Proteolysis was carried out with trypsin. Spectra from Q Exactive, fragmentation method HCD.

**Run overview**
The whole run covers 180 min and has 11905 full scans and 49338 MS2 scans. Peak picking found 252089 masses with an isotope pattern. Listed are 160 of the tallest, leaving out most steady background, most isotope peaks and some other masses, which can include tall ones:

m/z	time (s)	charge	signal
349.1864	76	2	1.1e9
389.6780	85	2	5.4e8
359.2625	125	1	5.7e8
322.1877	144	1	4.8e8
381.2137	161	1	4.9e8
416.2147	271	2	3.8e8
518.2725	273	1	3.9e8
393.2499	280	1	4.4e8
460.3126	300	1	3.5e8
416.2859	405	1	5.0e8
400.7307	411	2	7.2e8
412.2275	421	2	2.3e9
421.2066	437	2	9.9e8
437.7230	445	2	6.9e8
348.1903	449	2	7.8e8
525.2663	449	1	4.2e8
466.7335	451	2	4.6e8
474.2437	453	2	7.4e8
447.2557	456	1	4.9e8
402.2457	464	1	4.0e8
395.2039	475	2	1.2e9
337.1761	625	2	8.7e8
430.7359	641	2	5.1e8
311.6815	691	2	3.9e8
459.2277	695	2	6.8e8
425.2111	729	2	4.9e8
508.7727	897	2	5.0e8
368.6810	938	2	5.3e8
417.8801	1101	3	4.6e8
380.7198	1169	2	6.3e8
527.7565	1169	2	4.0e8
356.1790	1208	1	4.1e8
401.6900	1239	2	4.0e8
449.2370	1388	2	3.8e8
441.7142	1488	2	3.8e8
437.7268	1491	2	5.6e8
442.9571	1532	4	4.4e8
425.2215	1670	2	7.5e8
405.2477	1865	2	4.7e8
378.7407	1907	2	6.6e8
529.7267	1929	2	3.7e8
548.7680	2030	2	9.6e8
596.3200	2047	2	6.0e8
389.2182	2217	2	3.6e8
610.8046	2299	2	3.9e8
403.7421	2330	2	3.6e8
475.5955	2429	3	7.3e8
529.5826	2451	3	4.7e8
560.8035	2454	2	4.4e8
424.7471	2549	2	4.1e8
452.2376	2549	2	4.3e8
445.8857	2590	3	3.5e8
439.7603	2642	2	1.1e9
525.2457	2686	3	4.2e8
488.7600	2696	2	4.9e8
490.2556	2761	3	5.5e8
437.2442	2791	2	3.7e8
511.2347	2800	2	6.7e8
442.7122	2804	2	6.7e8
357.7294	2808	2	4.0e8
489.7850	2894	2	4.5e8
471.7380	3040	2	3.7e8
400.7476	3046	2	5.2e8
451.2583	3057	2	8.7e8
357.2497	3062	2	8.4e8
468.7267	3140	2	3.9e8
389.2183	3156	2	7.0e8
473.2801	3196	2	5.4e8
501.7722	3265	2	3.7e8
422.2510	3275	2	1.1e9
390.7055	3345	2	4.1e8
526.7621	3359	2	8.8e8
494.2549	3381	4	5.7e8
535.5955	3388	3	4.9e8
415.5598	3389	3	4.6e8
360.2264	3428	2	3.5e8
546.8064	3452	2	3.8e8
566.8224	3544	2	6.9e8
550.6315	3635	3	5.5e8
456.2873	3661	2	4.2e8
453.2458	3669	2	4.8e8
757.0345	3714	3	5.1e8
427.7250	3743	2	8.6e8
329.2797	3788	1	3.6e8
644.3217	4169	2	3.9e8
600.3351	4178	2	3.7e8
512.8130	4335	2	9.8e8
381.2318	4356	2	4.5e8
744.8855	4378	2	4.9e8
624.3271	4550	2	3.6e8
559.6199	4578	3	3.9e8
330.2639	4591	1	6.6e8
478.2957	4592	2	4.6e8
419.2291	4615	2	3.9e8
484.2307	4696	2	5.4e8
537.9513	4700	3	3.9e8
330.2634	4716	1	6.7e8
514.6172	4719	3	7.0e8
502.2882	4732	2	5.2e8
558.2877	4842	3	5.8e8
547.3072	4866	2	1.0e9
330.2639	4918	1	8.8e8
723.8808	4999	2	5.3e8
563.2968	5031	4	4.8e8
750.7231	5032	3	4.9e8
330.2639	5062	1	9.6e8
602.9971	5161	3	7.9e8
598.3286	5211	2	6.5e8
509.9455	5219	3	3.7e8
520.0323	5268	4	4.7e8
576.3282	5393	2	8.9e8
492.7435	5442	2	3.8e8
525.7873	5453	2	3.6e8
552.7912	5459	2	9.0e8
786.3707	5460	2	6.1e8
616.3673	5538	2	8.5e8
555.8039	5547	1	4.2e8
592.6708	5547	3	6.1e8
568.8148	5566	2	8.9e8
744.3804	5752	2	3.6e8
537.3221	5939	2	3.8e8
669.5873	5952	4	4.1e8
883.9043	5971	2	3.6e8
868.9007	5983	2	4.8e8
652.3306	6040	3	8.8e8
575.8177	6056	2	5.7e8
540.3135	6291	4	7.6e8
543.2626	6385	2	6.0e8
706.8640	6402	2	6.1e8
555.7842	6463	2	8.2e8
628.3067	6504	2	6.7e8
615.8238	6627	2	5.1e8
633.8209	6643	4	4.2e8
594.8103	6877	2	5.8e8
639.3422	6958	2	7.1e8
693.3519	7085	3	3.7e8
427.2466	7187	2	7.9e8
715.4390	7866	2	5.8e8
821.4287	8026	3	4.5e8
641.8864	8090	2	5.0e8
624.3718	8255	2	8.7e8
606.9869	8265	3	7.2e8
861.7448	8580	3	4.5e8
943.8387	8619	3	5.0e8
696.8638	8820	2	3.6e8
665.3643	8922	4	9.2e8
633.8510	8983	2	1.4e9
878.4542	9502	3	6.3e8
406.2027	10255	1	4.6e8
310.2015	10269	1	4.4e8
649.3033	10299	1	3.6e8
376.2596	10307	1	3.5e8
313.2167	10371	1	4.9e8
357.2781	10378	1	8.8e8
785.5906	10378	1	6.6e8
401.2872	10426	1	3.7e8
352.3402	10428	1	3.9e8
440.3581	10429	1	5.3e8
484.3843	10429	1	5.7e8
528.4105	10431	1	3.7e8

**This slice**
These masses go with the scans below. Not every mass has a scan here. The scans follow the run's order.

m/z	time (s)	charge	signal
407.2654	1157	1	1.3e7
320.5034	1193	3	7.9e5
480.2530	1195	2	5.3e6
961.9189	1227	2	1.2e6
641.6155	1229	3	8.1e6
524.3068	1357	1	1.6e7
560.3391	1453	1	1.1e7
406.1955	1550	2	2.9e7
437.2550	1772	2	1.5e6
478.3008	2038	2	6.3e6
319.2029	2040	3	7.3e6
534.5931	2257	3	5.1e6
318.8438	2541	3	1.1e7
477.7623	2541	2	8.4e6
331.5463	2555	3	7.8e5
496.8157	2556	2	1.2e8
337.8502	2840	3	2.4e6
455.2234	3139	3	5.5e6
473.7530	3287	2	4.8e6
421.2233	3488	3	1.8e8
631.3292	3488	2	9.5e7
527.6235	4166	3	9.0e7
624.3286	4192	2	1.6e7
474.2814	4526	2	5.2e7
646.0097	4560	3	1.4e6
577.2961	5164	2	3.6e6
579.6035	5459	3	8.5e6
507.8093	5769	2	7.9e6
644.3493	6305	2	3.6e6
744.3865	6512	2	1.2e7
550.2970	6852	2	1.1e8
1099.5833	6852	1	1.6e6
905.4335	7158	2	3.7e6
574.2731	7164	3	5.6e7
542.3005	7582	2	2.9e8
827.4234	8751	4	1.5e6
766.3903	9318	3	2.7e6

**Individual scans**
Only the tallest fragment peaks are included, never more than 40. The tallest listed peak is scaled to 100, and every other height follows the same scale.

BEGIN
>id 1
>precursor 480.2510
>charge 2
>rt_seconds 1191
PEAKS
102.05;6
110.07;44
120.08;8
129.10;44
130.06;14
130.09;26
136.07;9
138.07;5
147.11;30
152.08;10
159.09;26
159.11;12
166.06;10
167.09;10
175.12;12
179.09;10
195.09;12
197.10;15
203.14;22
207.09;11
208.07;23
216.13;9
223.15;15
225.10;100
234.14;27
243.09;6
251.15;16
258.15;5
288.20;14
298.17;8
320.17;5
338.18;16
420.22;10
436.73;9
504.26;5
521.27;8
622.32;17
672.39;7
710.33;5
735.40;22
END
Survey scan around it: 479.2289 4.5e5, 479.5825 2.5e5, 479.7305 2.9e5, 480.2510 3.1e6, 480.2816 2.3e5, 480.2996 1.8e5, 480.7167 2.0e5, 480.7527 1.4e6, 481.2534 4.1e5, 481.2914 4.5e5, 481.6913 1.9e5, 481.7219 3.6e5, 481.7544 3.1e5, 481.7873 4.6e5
First choice: SHLTTWSK
Assignment confidence: 99%
Annotated peaks: y1 147.11, y2 234.14, y3 420.22, y4 521.27, y5 622.32, y6 735.40, y7^2 436.73, b2 225.10, b3 338.18, y1-H2O 129.10, y1-NH3 130.09, y2-H2O 216.13, b2-H2O 207.09, b3-H2O 320.17, a2 197.10, int(HL-CO) 223.15, int(HL) 251.15, imm(H) 110.07, imm(W) 159.09

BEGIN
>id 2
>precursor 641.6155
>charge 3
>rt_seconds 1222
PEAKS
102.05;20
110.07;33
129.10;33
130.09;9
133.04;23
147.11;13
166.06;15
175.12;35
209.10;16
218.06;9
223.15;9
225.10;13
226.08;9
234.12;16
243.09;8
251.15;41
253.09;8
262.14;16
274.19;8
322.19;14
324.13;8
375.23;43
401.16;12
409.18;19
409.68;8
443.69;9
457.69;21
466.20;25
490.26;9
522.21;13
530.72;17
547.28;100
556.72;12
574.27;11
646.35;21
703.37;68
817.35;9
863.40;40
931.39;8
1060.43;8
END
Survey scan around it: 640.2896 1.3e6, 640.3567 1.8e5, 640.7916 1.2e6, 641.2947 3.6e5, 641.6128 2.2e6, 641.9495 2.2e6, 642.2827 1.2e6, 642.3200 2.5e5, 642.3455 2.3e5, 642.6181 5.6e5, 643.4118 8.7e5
First choice: LHAHDENNEC[Carbamidomethyl]GVGDTVR
Assignment confidence: 99%
Annotated peaks: y1 175.12, y2 274.19, y3 375.23, y4 490.26, y5 547.28, y6 646.35, y7 703.37, y8 863.40, b2 251.15, b3 322.19, b5 574.27, b7 817.35, b7^2 409.18, b8 931.39, b8^2 466.20, b9^2 530.72, b8-NH3^2 457.69, b9-NH3^2 522.21, a2 223.15, int(HA) 209.10, int(C[Carbamidomethyl]G) 218.06, int(HD-CO) 225.10, int(HD) 253.09, int(AHD) 324.13, imm(E) 102.05, imm(H) 110.07, imm(C(cam)) 133.04

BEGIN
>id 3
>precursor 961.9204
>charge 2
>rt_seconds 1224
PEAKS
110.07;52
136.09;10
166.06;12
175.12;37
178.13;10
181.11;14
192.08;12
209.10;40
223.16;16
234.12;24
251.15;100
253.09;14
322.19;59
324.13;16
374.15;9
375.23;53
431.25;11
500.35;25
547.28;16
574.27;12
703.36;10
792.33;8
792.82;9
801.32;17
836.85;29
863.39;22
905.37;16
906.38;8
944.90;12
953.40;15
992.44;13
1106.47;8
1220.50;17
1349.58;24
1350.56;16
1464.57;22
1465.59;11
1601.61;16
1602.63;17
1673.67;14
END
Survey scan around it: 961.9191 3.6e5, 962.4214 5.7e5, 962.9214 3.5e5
The same neutral mass as scan 2, at another charge and at about the same time. The peaks in common include scan 2's b2, b3, b5, y1, y3, y5, y7 and y8.
First choice: LHAHDENNEC[Carbamidomethyl]GVGDTVR
Assignment confidence: 99%
Annotated peaks: y1 175.12, y3 375.23, y5 547.28, y7 703.36, y8 863.39, y9 992.44, y10 1106.47, y11 1220.50, y12 1349.58, y13 1464.57, y14^2 801.32, y15^2 836.85, y16^2 905.37, b2 251.15, b3 322.19, b5 574.27, y14-H2O^2 792.33, y14-NH3^2 792.82, a2 223.16, precursor-NH3^2 953.40, int(HA-CO) 181.11, int(HA) 209.10, int(HD) 253.09, int(AHD) 324.13, imm(H) 110.07

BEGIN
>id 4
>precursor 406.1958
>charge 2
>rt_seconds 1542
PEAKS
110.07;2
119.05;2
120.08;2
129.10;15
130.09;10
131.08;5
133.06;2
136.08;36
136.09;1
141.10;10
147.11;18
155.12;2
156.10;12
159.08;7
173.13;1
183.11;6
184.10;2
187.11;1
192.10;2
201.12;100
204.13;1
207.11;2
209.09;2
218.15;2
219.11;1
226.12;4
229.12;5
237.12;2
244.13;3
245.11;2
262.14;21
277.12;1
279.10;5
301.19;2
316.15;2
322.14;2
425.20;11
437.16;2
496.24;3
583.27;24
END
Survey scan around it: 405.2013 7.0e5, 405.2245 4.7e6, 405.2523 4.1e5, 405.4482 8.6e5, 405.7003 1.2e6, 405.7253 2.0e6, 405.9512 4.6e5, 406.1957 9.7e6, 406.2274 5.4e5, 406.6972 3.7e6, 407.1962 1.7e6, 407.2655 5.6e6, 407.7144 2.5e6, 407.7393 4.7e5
First choice: DISAYDK
Assignment confidence: 85%
Annotated peaks: y1 147.11, y2 262.14, y3 425.20, y4 496.24, y5 583.27, b2 229.12, b3 316.15, y1-H2O 129.10, y1-NH3 130.09, y2-H2O 244.13, y2-NH3 245.11, a2 201.12, int(SA-CO) 131.08, int(SA) 159.08, int(YD) 279.10, int(SAY) 322.14, int(SAYD) 437.16, imm(Y) 136.08

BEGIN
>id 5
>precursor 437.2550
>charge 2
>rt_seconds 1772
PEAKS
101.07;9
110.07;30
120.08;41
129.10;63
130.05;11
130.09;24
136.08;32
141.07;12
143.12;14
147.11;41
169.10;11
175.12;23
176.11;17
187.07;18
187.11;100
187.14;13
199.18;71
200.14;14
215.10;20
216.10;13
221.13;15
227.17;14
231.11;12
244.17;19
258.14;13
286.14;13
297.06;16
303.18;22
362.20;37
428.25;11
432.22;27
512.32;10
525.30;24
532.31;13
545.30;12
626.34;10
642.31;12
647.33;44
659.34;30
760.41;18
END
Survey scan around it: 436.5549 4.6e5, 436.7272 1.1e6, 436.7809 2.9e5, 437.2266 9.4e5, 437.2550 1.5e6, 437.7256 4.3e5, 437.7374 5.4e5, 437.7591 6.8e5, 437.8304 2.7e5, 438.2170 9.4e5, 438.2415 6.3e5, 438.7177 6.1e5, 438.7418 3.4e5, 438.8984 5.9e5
First choice: ILSGGDIAK
Assignment confidence: 50%
Also possible: ILNSPTTK, 30%
More than one sequence is compatible with the scan.
Annotated peaks for the leading candidate: y1 147.11, y7 647.33, y8 760.41, b2 227.17, b5 428.25, y1-H2O 129.10, y1-NH3 130.09, y2-H2O 200.14, a2 199.18, int(LSG) 258.14, int(GDI) 286.14

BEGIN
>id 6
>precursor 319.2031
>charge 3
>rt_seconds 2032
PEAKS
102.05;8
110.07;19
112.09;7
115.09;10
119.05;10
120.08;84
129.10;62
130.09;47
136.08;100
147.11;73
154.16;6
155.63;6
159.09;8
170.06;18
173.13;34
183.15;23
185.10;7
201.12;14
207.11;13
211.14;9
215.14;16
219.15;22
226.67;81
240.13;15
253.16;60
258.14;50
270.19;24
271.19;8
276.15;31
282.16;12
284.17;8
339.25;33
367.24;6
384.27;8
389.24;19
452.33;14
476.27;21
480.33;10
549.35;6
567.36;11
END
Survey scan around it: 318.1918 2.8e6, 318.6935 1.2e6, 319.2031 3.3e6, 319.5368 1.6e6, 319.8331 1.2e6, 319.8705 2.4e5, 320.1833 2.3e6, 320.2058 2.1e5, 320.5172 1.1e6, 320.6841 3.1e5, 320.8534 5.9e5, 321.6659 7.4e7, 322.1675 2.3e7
First choice: IRPISLEK
Assignment confidence: 99%
Annotated peaks: y1 147.11, y2 276.15, y3 389.24, y4 476.27, b2 270.19, b3 367.24, b4 480.33, b5 567.36, y1-H2O 129.10, y1-NH3 130.09, y2-H2O 258.14, b2-NH3 253.16, b5-H2O 549.35, a3 339.25, a4 452.33, imm(E) 102.05, imm(R-NH3) 112.09

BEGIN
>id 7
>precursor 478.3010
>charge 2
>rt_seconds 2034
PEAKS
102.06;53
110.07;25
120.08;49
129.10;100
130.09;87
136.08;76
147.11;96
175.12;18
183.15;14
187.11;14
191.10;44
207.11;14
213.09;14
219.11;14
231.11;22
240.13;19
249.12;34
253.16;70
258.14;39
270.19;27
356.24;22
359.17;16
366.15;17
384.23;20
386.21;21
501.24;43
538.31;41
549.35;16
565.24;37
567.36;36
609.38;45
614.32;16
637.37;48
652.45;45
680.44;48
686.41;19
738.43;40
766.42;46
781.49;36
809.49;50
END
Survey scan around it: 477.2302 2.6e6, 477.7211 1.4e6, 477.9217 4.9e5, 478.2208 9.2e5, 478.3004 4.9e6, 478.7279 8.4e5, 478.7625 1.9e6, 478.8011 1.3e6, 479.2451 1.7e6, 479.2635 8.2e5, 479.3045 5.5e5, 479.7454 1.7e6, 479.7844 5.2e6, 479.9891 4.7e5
Same neutral mass as scan 6, at another charge and at about the same time. The peaks in common include scan 6's b2, b5 and y1.
First choice: IRPISLEK
Assignment confidence: 95%
Annotated peaks: y1 147.11, y6 686.41, b2 270.19, b5 567.36, b6 680.44, b7 809.49, y1-H2O 129.10, y1-NH3 130.09, y2-H2O 258.14, b2-NH3 253.16, b5-H2O 549.35, a6 652.45, a7 781.49, imm(E) 102.06

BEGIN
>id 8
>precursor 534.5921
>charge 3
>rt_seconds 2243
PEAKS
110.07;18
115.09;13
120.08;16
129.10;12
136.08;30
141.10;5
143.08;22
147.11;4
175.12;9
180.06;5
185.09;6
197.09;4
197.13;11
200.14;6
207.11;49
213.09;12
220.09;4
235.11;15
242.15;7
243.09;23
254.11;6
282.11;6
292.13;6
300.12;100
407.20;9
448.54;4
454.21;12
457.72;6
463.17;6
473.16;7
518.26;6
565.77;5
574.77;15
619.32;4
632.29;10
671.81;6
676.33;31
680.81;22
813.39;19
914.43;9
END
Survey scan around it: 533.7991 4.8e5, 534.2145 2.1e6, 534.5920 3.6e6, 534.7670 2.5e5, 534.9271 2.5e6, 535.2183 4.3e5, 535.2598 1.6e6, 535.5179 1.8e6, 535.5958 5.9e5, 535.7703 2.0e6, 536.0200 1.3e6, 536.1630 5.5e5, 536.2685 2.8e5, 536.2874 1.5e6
First choice: AAVPDSFTHGTSQQR
Assignment confidence: 99%
Annotated peaks: y1 175.12, y4 518.26, y5 619.32, y6 676.33, y7 813.39, y7^2 407.20, y8 914.43, y8^2 457.72, y10^2 574.77, y11^2 632.29, y12^2 680.81, y12^3 454.21, b2 143.08, b3 242.15, y10-H2O^2 565.77, y12-H2O^2 671.81, a2 115.09, int(PD-CO) 185.09, int(VP) 197.13, int(SF-CO) 207.11, int(PD) 213.09, int(SF) 235.11, int(PDS-H2O) 282.11, int(PDS) 300.12, imm(H) 110.07, imm(F) 120.08

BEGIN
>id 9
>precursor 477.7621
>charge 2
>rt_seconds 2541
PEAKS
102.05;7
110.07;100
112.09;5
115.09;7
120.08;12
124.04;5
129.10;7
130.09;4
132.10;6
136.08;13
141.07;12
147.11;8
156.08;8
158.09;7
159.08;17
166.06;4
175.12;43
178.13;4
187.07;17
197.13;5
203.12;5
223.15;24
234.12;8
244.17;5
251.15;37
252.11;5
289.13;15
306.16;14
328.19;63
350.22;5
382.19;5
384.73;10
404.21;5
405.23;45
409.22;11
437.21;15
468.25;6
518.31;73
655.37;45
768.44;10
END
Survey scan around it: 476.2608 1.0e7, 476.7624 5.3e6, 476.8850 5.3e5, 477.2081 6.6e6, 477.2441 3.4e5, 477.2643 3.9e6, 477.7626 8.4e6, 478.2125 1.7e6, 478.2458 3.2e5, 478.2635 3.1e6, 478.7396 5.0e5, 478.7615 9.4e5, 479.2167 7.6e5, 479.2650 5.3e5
First choice: GELHIVMR
Assignment confidence: 99%
Annotated peaks: y1 175.12, y2 306.16, y3 405.23, y4 518.31, y5 655.37, y5^2 328.19, y6 768.44, y6^2 384.73, b2 187.07, b4 437.21, y1-NH3 158.09, y2-NH3 289.13, a2 159.08, a4 409.22, int(LH-CO) 223.15, int(LH) 251.15, int(HIV) 350.22, imm(E) 102.05, imm(H) 110.07, imm(R-NH3) 112.09

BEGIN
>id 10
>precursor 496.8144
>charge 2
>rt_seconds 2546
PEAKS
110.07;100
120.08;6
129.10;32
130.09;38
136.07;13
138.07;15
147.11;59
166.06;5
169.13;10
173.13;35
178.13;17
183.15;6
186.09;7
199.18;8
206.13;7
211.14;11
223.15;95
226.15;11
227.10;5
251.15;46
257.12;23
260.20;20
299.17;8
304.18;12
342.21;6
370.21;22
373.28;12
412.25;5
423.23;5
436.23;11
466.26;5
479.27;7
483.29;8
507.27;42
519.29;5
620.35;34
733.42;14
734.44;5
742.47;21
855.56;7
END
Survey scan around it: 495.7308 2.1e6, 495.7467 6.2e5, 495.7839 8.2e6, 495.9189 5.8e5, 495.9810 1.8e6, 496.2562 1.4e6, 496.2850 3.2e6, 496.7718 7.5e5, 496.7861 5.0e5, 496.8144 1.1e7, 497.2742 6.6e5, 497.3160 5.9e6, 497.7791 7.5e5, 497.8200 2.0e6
First choice: HIANAILIK
Assignment confidence: 99%
Annotated peaks: y1 147.11, y2 260.20, y3 373.28, y7 742.47, y8 855.56, b2 251.15, b4 436.23, b5 507.27, b6 620.35, b7 733.42, y1-H2O 129.10, y1-NH3 130.09, b3-H2O 304.18, a2 223.15, a5 479.27, int(AN) 186.09, int(ANA) 257.12, int(IAN) 299.17, int(IANA) 370.21, int(NAIL) 412.25, imm(H) 110.07

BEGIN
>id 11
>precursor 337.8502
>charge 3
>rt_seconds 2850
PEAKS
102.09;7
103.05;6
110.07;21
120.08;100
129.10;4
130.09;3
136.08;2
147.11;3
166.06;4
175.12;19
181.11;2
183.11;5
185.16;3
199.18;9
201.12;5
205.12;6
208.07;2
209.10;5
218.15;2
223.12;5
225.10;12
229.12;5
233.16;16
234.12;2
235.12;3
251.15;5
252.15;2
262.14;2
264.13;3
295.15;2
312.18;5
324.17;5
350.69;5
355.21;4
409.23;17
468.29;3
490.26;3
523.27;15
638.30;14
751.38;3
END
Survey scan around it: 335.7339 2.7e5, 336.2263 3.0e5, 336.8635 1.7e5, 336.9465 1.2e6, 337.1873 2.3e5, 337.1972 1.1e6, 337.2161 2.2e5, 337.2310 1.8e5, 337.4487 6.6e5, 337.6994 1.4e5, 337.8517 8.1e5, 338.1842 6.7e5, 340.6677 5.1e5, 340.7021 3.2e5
First choice: FLLDNPHR
Assignment confidence: 99%
Annotated peaks: y1 175.12, y2 312.18, y3 409.23, y3^2 205.12, y4 523.27, y4^2 262.14, y5 638.30, y6 751.38, y2-NH3 295.15, a2 233.16, int(LD-CO) 201.12, int(LD) 229.12, int(PH) 235.12, imm(H) 110.07, imm(F) 120.08

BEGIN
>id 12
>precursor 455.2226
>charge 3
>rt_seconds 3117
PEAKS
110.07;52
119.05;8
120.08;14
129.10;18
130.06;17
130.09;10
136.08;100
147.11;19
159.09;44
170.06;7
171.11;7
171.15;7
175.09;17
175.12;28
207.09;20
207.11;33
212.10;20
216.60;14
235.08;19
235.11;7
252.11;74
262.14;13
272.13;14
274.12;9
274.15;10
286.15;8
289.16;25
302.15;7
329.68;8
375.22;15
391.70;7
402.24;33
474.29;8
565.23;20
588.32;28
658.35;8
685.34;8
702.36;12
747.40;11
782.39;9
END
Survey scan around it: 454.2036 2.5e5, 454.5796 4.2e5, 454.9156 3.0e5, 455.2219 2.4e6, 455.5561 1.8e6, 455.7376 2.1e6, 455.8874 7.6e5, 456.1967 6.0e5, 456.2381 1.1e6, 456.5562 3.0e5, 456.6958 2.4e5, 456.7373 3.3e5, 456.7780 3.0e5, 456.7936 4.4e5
First choice: HNPTDPNWLNR
Assignment confidence: 99%
Annotated peaks: y1 175.12, y2 289.16, y3 402.24, y4 588.32, y5 702.36, b2 252.11, b3^2 175.09, b5 565.23, y2-NH3 272.13, y4-NH3^2 286.15, y5-NH3 685.34, y6-NH3 782.39, y6-NH3^2 391.70, b2-NH3 235.08, b4-H2O^2 216.60, b5-H2O^2 274.12, int(NP) 212.10, imm(H) 110.07, imm(W) 159.09

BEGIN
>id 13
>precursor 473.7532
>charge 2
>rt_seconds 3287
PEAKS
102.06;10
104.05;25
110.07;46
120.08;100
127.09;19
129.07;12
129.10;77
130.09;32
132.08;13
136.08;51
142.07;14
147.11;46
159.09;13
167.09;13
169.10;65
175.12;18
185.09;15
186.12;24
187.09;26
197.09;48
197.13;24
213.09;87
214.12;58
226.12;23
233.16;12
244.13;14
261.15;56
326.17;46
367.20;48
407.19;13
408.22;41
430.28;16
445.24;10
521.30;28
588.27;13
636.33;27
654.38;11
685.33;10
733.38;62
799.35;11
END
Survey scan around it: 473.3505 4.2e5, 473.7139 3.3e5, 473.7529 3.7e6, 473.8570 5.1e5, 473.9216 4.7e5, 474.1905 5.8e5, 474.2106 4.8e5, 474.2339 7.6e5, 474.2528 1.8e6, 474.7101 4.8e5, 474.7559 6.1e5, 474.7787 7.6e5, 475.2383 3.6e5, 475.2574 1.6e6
First choice: VNPDIFNK
Assignment confidence: 98%
Annotated peaks: y1 147.11, y2 261.15, y3 408.22, y4 521.30, y5 636.33, y6 733.38, y6^2 367.20, b2 214.12, y1-H2O 129.10, y1-NH3 130.09, y2-NH3 244.13, b2-NH3 197.09, a2 186.12, int(PD-CO) 185.09, int(PD) 213.09, int(PDI) 326.17, imm(F) 120.08

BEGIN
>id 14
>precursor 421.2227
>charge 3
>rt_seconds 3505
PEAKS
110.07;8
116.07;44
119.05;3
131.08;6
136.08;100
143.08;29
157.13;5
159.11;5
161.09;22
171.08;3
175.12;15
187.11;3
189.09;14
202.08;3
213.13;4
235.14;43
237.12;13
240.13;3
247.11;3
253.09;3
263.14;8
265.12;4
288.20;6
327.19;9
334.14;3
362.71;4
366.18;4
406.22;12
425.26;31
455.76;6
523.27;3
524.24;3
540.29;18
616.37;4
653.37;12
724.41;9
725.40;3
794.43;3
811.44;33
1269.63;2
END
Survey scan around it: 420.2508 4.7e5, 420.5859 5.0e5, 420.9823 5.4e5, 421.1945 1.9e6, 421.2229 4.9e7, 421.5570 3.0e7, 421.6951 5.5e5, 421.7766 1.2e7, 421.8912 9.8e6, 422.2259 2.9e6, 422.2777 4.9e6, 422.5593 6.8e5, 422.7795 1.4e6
First choice: STYVSAIDHIR
Assignment confidence: 99%
Annotated peaks: y1 175.12, y2 288.20, y3 425.26, y3^2 213.13, y4 540.29, y5 653.37, y5^2 327.19, y6 724.41, y6^2 362.71, y7 811.44, y7^2 406.22, y8^2 455.76, b2 189.09, y4-NH3 523.27, b2-H2O 171.08, b3-H2O 334.14, a2 161.09, int(VS-CO) 159.11, int(VS) 187.11, int(YV-CO) 235.14, int(TY-CO) 237.12, int(TY-H2O) 247.11, int(DH) 253.09, int(YV) 263.14, int(TY) 265.12, int(IDH) 366.18, imm(H) 110.07, imm(Y) 136.08

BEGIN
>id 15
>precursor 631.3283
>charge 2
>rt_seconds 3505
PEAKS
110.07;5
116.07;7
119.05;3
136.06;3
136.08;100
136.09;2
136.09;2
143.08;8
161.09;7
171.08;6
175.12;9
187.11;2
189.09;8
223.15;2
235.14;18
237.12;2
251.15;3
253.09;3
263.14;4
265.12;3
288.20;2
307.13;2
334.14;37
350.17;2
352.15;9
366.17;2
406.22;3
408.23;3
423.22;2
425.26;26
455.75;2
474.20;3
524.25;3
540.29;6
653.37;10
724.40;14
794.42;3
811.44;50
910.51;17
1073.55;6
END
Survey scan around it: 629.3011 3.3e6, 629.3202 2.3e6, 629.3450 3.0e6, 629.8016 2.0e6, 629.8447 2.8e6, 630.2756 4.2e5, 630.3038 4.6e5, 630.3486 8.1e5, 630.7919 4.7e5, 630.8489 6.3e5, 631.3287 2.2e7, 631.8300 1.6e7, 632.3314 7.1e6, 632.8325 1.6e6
Same neutral mass as scan 14, at another charge and at about the same time. Recurring here: that scan's y2, y3, y4, y5, y6, y7, y7^2 and y8^2.
First choice: STYVSAIDHIR
Assignment confidence: 99%
Annotated peaks: y1 175.12, y2 288.20, y3 425.26, y4 540.29, y5 653.37, y6 724.40, y7 811.44, y7^2 406.22, y8 910.51, y8^2 455.75, y9 1073.55, b2 189.09, b3 352.15, y3-NH3 408.23, y7-NH3 794.42, b2-H2O 171.08, b3-H2O 334.14, a2 161.09, int(VS) 187.11, int(HI-CO) 223.15, int(YV-CO) 235.14, int(TY-CO) 237.12, int(HI) 251.15, int(DH) 253.09, int(YV) 263.14, int(TY) 265.12, int(YVS) 350.17, int(IDH) 366.17, imm(H) 110.07, imm(Y) 136.08

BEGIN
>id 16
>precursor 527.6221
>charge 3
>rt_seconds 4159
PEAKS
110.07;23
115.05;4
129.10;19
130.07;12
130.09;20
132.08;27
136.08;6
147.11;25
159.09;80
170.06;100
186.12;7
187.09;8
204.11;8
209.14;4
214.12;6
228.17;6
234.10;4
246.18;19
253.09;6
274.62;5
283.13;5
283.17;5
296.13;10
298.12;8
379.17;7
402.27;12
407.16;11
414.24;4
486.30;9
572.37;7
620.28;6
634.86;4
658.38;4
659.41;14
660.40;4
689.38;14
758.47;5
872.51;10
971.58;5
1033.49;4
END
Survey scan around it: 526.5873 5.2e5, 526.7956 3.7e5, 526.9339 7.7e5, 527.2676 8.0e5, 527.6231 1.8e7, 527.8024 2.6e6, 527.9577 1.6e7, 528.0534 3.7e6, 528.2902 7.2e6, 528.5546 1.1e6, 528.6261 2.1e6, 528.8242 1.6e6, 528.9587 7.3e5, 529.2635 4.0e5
First choice: WQGTHVNVSGIGVVK
Assignment confidence: 99%
Annotated peaks: y1 147.11, y2 246.18, y4 402.27, y6 572.37, y7 659.41, y8 758.47, y9 872.51, y10 971.58, y10^2 486.30, y1-H2O 129.10, y1-NH3 130.09, y2-H2O 228.17, y14-NH3^2 689.38, b2-NH3 298.12, int(VN-CO) 186.12, int(VN) 214.12, int(GTH) 296.13, imm(H) 110.07, imm(W) 159.09

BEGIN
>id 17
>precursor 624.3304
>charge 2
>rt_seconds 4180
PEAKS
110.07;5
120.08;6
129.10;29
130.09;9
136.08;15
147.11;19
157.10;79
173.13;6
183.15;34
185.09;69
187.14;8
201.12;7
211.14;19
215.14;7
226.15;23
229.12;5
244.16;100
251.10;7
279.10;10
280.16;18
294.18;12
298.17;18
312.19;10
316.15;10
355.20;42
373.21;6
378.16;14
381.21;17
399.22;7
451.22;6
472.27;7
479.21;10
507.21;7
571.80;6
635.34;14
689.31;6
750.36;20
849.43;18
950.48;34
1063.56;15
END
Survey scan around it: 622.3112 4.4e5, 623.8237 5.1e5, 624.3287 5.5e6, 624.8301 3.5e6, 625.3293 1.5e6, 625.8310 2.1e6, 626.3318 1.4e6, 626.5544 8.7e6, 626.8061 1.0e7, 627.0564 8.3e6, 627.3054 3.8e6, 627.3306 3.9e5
First choice: SPLTVDYVEPK
Assignment confidence: 99%
Annotated peaks: y1 147.11, y2 244.16, y3 373.21, y4 472.27, y5 635.34, y6 750.36, y7 849.43, y8 950.48, y9 1063.56, b2 185.09, b3 298.17, b4 399.22, y1-H2O 129.10, y1-NH3 130.09, y2-H2O 226.15, y3-H2O 355.20, y10-H2O^2 571.80, b3-H2O 280.16, b4-H2O 381.21, a2 157.10, int(TV-CO) 173.13, int(PL-CO) 183.15, int(LT-CO) 187.14, int(TV) 201.12, int(PL) 211.14, int(LT) 215.14, int(VE) 229.12, int(DY-CO) 251.10, int(DY) 279.10, int(PLT-H2O) 294.18, int(PLT) 312.19, int(TVD) 316.15, int(VDY) 378.16, int(TVDY) 479.21, int(DYVE) 507.21, imm(Y) 136.08

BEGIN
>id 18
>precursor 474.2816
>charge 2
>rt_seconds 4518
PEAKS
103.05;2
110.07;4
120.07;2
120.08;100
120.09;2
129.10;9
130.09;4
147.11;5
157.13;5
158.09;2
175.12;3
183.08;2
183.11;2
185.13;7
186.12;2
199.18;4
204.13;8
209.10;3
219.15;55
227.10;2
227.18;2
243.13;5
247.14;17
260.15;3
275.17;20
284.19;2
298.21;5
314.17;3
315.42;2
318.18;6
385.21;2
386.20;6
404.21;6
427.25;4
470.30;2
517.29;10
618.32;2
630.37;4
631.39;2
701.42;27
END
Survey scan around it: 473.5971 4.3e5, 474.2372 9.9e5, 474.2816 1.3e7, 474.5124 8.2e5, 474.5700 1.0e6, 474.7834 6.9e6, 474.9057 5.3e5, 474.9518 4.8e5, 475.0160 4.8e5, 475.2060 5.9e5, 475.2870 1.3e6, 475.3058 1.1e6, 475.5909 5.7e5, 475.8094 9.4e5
First choice: FVALLEAGK
Assignment confidence: 99%
Annotated peaks: y1 147.11, y2 204.13, y3 275.17, y4 404.21, y5 517.29, y6 630.37, y7 701.42, b2 247.14, b3 318.18, y1-H2O 129.10, y1-NH3 130.09, y2-H2O 186.12, y4-H2O 386.20, a2 219.15, int(AL-CO) 157.13, int(AL) 185.13, int(LL-CO) 199.18, int(LL) 227.18, int(LE) 243.13, int(VAL) 284.19, int(ALL) 298.21, int(LEA) 314.17, int(ALLE) 427.25, imm(F) 120.08

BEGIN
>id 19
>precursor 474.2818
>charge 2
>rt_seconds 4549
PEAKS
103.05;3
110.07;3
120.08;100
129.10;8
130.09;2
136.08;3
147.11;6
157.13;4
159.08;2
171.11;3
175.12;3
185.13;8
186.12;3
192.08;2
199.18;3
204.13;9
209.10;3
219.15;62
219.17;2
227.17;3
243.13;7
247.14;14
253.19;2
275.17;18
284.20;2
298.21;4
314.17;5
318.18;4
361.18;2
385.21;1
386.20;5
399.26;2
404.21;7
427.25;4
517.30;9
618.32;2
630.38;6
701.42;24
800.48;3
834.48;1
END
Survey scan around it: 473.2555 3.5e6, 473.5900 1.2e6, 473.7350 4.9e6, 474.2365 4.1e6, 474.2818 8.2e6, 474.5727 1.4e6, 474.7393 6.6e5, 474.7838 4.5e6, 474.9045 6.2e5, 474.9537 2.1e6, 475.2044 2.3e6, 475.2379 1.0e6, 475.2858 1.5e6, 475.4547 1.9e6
Same precursor as scan 18. Recurring here: that scan's b3, y1, y2, y3, y4, y5, y6 and y7.
First choice: FVALLEAGK
Assignment confidence: 99%
Annotated peaks: y1 147.11, y2 204.13, y3 275.17, y4 404.21, y5 517.30, y6 630.38, y7 701.42, y8 800.48, b2 247.14, b3 318.18, y1-H2O 129.10, y1-NH3 130.09, y2-H2O 186.12, y4-H2O 386.20, a2 219.15, int(AL-CO) 157.13, int(VA) 171.11, int(AL) 185.13, int(LL-CO) 199.18, int(LL) 227.17, int(LE) 243.13, int(VAL) 284.20, int(ALL) 298.21, int(LEA) 314.17, int(ALLE) 427.25, imm(F) 120.08

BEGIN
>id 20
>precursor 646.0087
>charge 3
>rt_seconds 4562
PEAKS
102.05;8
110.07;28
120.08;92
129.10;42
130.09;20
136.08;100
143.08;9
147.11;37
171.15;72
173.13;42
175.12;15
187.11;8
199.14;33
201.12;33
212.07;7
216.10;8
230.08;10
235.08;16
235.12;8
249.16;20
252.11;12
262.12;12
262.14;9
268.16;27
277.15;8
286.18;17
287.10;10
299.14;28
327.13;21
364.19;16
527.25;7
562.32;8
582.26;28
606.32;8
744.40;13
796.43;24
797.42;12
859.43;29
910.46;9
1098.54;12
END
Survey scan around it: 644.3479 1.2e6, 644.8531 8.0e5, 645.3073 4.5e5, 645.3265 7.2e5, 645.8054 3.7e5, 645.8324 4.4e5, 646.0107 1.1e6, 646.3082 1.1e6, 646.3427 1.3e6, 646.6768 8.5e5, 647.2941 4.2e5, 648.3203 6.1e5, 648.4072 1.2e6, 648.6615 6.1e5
First choice: VVSIYYISTNPHSAASVK
Assignment confidence: 90%
Annotated peaks: y1 147.11, y8 796.43, y9 910.46, y11 1098.54, y12^2 606.32, b2 199.14, b3 286.18, b5 562.32, y1-H2O 129.10, y1-NH3 130.09, b3-H2O 268.16, a2 171.15, int(AA) 143.08, int(SI-CO) 173.13, int(VS) 187.11, int(SI) 201.12, int(TN) 216.10, int(PH) 235.12, int(IY-CO) 249.16, int(IY) 277.15, int(YY-CO) 299.14, int(YY) 327.13, int(SIY) 364.19, int(SIYY) 527.25, imm(H) 110.07, imm(Y) 136.08

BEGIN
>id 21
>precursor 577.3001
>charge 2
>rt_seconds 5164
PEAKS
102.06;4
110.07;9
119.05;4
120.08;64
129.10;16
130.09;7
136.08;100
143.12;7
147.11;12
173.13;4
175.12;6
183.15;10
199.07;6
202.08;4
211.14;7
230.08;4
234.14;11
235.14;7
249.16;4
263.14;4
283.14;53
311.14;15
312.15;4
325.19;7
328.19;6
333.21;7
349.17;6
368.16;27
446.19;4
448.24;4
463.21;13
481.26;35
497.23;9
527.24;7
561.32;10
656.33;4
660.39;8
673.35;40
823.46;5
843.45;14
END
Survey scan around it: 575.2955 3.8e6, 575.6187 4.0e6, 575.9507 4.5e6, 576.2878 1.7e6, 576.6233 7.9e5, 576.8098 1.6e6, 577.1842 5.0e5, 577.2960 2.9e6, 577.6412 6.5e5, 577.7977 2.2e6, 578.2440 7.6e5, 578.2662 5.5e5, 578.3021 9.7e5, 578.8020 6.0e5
First choice: FYGLPINSDK
Assignment confidence: 99%
Annotated peaks: y1 147.11, y3 349.17, y4 463.21, y6 673.35, y8 843.45, b2 311.14, b3 368.16, y1-H2O 129.10, y1-NH3 130.09, y4-NH3 446.19, y6-NH3 656.33, a2 283.14, int(LP-CO) 183.15, int(NS) 202.08, int(LP) 211.14, int(PIN) 325.19, int(PINSD) 527.24, imm(F) 120.08, imm(Y) 136.08

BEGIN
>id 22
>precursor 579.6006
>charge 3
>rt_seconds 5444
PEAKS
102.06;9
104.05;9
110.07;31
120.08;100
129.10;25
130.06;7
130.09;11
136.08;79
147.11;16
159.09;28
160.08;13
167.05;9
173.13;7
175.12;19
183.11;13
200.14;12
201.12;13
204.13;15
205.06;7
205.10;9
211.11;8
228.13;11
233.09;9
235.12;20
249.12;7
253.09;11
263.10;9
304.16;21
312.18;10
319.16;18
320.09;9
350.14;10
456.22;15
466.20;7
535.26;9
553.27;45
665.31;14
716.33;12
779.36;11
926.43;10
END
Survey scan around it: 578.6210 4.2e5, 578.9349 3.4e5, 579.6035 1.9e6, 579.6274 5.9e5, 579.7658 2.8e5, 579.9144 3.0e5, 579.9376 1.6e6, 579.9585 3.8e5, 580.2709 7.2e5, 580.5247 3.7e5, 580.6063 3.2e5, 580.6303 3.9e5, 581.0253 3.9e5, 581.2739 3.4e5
First choice: LNM[Oxidation]GDVFDIYPHDGK
Assignment confidence: 99%
Annotated peaks: y1 147.11, y2 204.13, y3 319.16, y4 456.22, y5 553.27, y6 716.33, b2 228.13, y1-H2O 129.10, y1-NH3 130.09, y5-H2O 535.26, y8-H2O 926.43, b2-NH3 211.11, a2 200.14, int(M[Oxidation]G) 205.06, int(PH) 235.12, int(HD) 253.09, int(FD) 263.10, int(M[Oxidation]GD) 320.09, int(PHD) 350.14, imm(M) 104.05, imm(H) 110.07, imm(F) 120.08, imm(Y) 136.08

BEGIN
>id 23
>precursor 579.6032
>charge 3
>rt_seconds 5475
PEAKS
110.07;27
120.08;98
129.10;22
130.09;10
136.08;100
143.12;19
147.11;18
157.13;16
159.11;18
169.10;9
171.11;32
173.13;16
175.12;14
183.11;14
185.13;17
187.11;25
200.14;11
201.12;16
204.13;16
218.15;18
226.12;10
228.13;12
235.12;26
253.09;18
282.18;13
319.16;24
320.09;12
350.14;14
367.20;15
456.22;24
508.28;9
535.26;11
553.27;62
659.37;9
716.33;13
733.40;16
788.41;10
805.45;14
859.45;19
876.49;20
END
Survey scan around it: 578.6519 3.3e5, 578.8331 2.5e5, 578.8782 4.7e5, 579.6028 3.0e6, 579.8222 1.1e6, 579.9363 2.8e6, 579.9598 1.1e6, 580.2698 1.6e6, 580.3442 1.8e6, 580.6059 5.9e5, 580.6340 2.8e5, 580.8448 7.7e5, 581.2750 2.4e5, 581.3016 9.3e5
Same precursor as scan 22. Shared peaks include that scan's b2, y1, y2, y3, y4, y5 and y6.
First choice: LNM[Oxidation]GDVFDIYPHDGK
Assignment confidence: 99%
Annotated peaks: y1 147.11, y2 204.13, y3 319.16, y4 456.22, y5 553.27, y6 716.33, b2 228.13, y1-H2O 129.10, y1-NH3 130.09, y2-NH3 187.11, y5-H2O 535.26, a2 200.14, int(PH) 235.12, int(HD) 253.09, int(M[Oxidation]GD) 320.09, int(PHD) 350.14, imm(H) 110.07, imm(F) 120.08, imm(Y) 136.08

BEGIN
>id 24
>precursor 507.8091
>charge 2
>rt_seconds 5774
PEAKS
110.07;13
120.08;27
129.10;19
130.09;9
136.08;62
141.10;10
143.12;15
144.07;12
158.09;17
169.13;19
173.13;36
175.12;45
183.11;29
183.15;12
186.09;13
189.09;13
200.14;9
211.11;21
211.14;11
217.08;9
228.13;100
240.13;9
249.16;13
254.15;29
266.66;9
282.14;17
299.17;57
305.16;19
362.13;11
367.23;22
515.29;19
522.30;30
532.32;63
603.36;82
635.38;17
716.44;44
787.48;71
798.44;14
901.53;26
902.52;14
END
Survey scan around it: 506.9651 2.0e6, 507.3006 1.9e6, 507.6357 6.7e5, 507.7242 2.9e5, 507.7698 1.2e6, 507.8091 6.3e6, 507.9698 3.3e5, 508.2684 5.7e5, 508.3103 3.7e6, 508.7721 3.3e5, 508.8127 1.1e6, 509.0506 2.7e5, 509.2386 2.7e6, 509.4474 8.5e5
First choice: INALAPIFR
Assignment confidence: 98%
Annotated peaks: y1 175.12, y4 532.32, y4^2 266.66, y5 603.36, y6 716.44, y7 787.48, y8 901.53, b2 228.13, b3 299.17, y1-NH3 158.09, y2-NH3 305.16, y4-NH3 515.29, b2-NH3 211.11, b3-NH3 282.14, a2 200.14, int(PI-CO) 183.15, int(NA) 186.09, int(PI) 211.14, imm(F) 120.08

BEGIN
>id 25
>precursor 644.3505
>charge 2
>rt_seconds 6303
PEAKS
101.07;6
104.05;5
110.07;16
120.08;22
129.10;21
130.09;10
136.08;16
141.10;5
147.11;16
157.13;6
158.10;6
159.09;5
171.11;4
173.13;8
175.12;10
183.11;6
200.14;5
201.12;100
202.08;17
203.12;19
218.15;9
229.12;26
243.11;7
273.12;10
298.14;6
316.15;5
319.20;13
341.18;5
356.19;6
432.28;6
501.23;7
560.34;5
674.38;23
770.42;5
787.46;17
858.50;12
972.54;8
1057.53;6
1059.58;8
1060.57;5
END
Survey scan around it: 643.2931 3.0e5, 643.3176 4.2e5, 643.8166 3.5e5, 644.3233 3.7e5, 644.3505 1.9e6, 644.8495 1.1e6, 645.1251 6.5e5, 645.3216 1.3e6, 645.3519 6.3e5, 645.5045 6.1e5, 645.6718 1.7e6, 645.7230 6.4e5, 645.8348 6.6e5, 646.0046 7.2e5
First choice: DLSNALNQLTAK
Assignment confidence: 99%
Annotated peaks: y1 147.11, y2 218.15, y3 319.20, y4 432.28, y5 560.34, y6 674.38, y7 787.46, y8 858.50, y9 972.54, y10 1059.58, b2 229.12, b3 316.15, b5 501.23, y1-H2O 129.10, y1-NH3 130.09, y2-H2O 200.14, b3-H2O 298.14, a2 201.12, int(SN) 202.08, int(NQ) 243.11, int(SNA) 273.12, int(LNQ) 356.19, imm(Q) 101.07

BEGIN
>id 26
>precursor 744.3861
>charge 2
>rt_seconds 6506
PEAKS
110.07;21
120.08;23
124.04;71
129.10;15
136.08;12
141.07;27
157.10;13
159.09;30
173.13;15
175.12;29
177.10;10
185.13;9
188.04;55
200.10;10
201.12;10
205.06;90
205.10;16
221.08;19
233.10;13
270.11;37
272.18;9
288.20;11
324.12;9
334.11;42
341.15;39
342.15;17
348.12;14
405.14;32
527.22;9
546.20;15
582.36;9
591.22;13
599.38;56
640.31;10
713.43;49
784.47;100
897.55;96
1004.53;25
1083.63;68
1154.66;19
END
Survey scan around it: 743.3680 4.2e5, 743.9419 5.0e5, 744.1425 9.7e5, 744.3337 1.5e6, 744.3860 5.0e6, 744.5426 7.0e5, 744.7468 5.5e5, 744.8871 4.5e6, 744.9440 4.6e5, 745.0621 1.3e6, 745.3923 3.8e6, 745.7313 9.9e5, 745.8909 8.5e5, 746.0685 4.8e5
First choice: GM[Oxidation]EAWLANPTLLR
Assignment confidence: 99%
Annotated peaks: y1 175.12, y2 288.20, y5 599.38, y6 713.43, y7 784.47, y8 897.55, y9 1083.63, y10 1154.66, b2 205.06, b3 334.11, b4 405.14, b5 591.22, y5-NH3 582.36, b2-CH4SO 141.07, b3-CH4SO 270.11, b4-CH4SO 341.15, b5-CH4SO 527.22, b6-CH4SO 640.31, int(LA) 185.13, int(M[Oxidation]EA) 348.12, imm(W) 159.09

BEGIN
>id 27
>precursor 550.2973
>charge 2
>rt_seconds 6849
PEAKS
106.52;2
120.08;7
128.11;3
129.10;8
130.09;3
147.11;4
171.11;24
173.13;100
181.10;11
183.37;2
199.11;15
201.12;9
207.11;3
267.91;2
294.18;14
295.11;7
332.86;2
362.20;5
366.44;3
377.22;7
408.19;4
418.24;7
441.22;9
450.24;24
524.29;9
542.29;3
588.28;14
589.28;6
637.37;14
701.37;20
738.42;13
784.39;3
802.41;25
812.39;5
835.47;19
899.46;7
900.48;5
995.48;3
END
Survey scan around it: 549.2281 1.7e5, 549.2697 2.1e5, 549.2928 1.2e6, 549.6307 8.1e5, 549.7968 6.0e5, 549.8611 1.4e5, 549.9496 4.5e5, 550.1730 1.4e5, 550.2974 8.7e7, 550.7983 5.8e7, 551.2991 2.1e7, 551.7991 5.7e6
First choice: SIPTLFM[Oxidation]FK
Assignment confidence: 99%
Annotated peaks: y1 147.11, y2 294.18, y3 441.22, y4 588.28, y5 701.37, y6 802.41, y7 899.46, y7^2 450.24, b2 201.12, y1-H2O 129.10, y1-NH3 130.09, y3-CH4SO 377.22, y4-CH4SO 524.29, y5-CH4SO 637.37, y6-CH4SO 738.42, y6-H2O 784.39, y7-CH4SO 835.47, y7-CH4SO^2 418.24, a2 173.13, int(PT-CO) 171.11, int(PT-H2O) 181.10, int(PT) 199.11, int(FM[Oxidation]) 295.11, int(TLF) 362.20, int(LFM[Oxidation]) 408.19, imm(F) 120.08

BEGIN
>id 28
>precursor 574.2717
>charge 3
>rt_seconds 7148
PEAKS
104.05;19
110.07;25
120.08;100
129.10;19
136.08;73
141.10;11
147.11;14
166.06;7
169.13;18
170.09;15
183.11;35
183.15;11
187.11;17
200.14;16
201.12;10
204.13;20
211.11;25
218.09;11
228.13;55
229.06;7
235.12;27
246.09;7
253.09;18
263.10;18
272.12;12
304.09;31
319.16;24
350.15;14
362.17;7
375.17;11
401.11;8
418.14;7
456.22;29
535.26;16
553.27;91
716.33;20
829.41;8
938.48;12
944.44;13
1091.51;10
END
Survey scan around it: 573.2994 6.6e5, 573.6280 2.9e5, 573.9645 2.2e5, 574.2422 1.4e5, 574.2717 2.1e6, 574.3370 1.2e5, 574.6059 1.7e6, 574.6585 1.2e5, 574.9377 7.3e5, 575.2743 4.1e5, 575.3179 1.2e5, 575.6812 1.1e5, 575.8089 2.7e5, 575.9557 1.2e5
Compared with scan 22, this peptide measures about 15.99 Da lighter. Shared peaks include scan 22's b2, y1, y2, y3, y4, y5 and y6.
First choice: LNMGDVFDIYPHDGK
Assignment confidence: 99%
Annotated peaks: y1 147.11, y2 204.13, y3 319.16, y4 456.22, y5 553.27, y6 716.33, y7 829.41, y8 944.44, y9 1091.51, b2 228.13, y1-H2O 129.10, y2-NH3 187.11, y5-H2O 535.26, b2-NH3 211.11, a2 200.14, int(NM-CO) 218.09, int(NM) 246.09, int(HD) 253.09, int(FD) 263.10, int(GDV) 272.12, int(MGD) 304.09, int(PHD) 350.15, int(DVF) 362.17, int(NMGD) 418.14, imm(M) 104.05, imm(H) 110.07, imm(F) 120.08, imm(Y) 136.08

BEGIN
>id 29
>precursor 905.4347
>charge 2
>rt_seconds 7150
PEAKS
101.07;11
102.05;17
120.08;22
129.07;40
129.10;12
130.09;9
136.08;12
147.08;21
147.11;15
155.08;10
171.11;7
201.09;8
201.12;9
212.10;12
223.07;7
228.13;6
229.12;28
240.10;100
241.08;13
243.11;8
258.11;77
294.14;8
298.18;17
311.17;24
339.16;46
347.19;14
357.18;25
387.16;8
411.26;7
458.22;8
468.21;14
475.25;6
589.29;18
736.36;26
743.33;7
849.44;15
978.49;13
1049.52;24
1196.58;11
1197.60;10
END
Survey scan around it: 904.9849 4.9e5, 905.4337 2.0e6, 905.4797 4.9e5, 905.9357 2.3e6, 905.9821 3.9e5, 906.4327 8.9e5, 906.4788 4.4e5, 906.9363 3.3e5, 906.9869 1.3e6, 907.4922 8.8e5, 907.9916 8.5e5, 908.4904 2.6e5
First choice: EQVEQFAEIFNQAEK
Assignment confidence: 99%
Annotated peaks: y1 147.11, y3 347.19, y4 475.25, y5 589.29, y6 736.36, y7 849.44, y8 978.49, y9 1049.52, y10 1196.58, b2 258.11, b3 357.18, y1-H2O 129.10, y1-NH3 130.09, y4-NH3 458.22, b2-H2O 240.10, b2-NH3 241.08, b3-H2O 339.16, b4-H2O 468.21, b6-H2O 743.33, a1 102.05, int(AE) 201.09, int(VE-CO) 201.12, int(QV) 228.13, int(VE) 229.12, int(NQ) 243.11, imm(Q) 101.07, imm(F) 120.08

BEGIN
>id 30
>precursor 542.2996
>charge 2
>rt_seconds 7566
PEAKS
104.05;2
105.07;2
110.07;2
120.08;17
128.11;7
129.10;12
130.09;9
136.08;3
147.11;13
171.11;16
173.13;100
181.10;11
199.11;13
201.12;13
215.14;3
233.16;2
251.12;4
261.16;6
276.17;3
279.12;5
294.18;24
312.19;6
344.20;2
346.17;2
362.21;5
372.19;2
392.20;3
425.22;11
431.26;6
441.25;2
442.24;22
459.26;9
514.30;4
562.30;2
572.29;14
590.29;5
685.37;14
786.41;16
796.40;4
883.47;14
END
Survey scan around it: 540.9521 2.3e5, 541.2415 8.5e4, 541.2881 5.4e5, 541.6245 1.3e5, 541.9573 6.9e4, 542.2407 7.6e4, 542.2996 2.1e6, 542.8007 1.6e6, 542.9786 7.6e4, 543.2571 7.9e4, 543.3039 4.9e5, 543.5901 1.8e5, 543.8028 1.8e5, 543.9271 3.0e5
Compared with scan 27, the neutral mass is about 16.00 Da lighter. The peaks in common include that scan's b2, y1 and y2. Moved by the same mass: scan 27's y3 to 425.22, y4 to 572.29, y5 to 685.37, y6 to 786.41, y7 to 883.47.
First choice: SIPTLFMFK
Assignment confidence: 99%
Annotated peaks: y1 147.11, y2 294.18, y3 425.22, y4 572.29, y5 685.37, y6 786.41, y7 883.47, y7^2 442.24, b2 201.12, y1-H2O 129.10, y1-NH3 130.09, y2-H2O 276.17, a2 173.13, int(PT-CO) 171.11, int(PT-H2O) 181.10, int(PT) 199.11, int(TL) 215.14, int(LF-CO) 233.16, int(FM-CO) 251.12, int(LF) 261.16, int(FM) 279.12, int(IPT) 312.19, int(TLF-H2O) 344.20, int(TLF) 362.21, int(LFM) 392.20, int(PTLF) 459.26, imm(M) 104.05, imm(F) 120.08

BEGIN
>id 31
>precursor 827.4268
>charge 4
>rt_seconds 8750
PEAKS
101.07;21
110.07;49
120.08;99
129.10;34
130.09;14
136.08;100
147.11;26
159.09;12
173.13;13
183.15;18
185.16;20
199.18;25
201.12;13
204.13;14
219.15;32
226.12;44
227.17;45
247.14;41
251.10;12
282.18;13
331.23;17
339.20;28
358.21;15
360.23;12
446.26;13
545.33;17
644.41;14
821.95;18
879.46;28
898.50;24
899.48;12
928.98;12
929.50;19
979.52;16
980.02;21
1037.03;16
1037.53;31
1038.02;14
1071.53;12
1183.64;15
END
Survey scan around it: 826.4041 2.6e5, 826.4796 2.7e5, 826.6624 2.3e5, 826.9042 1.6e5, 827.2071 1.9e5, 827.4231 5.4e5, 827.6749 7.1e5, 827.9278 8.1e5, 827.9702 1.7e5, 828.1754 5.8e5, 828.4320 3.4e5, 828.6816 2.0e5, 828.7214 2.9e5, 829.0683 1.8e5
First choice: LPQLSVFGNDYDTVDGTGVRDYIHVVDLAK
Assignment confidence: 90%
Annotated peaks: y1 147.11, y3 331.23, y4 446.26, y5 545.33, y6 644.41, y15^2 821.95, y16^2 879.46, y17^2 928.98, y18^2 979.52, y19^2 1037.03, b3 339.20, b10 1071.53, y1-H2O 129.10, y1-NH3 130.09, y2-NH3 201.12, a2 183.15, int(VF-CO) 219.15, int(PQ) 226.12, int(VF) 247.14, imm(Q) 101.07, imm(H) 110.07, imm(F) 120.08, imm(Y) 136.08, y18^2+i 980.02, y19^2+i 1037.53

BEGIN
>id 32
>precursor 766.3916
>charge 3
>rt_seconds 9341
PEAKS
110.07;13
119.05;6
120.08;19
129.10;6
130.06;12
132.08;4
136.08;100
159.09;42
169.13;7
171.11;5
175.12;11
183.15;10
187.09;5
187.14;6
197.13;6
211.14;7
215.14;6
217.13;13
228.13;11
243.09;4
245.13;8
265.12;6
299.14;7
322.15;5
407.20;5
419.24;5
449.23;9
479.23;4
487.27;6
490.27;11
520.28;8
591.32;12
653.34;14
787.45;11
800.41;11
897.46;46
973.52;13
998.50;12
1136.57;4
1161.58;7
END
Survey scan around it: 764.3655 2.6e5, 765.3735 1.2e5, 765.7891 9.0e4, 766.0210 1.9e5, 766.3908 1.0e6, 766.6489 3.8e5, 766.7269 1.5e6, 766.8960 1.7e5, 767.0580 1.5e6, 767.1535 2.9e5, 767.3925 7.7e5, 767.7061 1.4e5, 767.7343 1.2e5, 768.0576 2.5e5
First choice: TPAHIAPVWYYTPFYAMLR
Assignment confidence: 99%
Annotated peaks: y1 175.12, y3 419.24, y4 490.27, y5 653.34, y6 800.41, y7 897.46, y7^2 449.23, y8 998.50, y9 1161.58, b4 407.20, b5 520.28, b6 591.32, b8 787.45, b9 973.52, b9^2 487.27, b10 1136.57, a2 171.11, int(PV-CO) 169.13, int(PV) 197.13, int(PF-CO) 217.13, int(PF) 245.13, int(YT) 265.12, int(PFYA) 479.23, imm(H) 110.07, imm(F) 120.08, imm(Y) 136.08, imm(W) 159.09

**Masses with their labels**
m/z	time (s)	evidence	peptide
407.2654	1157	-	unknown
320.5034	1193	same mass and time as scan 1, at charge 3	SHLTTWSK
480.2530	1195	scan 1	SHLTTWSK
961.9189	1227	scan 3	LHAHDENNEC[Carbamidomethyl]GVGDTVR
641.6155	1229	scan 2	LHAHDENNEC[Carbamidomethyl]GVGDTVR
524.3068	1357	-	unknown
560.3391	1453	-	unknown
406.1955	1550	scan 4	DISAYDK
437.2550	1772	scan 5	ILSGGDIAK (only a guess)
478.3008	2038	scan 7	IRPISLEK
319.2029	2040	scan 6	IRPISLEK
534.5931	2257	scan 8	AAVPDSFTHGTSQQR
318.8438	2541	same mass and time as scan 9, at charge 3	GELHIVMR
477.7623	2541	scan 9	GELHIVMR
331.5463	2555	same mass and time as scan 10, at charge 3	HIANAILIK
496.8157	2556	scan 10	HIANAILIK
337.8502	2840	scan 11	FLLDNPHR
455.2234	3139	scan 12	HNPTDPNWLNR
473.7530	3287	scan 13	VNPDIFNK
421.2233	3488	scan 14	STYVSAIDHIR
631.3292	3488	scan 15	STYVSAIDHIR
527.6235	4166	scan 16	WQGTHVNVSGIGVVK
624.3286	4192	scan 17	SPLTVDYVEPK
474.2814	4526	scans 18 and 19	FVALLEAGK
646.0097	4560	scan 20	VVSIYYISTNPHSAASVK
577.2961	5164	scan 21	FYGLPINSDK
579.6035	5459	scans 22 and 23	LNM[Oxidation]GDVFDIYPHDGK
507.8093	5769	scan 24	INALAPIFR
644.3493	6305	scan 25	DLSNALNQLTAK
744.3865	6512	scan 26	GM[Oxidation]EAWLANPTLLR
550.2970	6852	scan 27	SIPTLFM[Oxidation]FK
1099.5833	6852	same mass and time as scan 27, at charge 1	SIPTLFM[Oxidation]FK
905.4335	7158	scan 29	EQVEQFAEIFNQAEK
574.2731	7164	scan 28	LNMGDVFDIYPHDGK
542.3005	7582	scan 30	SIPTLFMFK
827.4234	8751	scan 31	LPQLSVFGNDYDTVDGTGVRDYIHVVDLAK
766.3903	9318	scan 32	TPAHIAPVWYYTPFYAMLR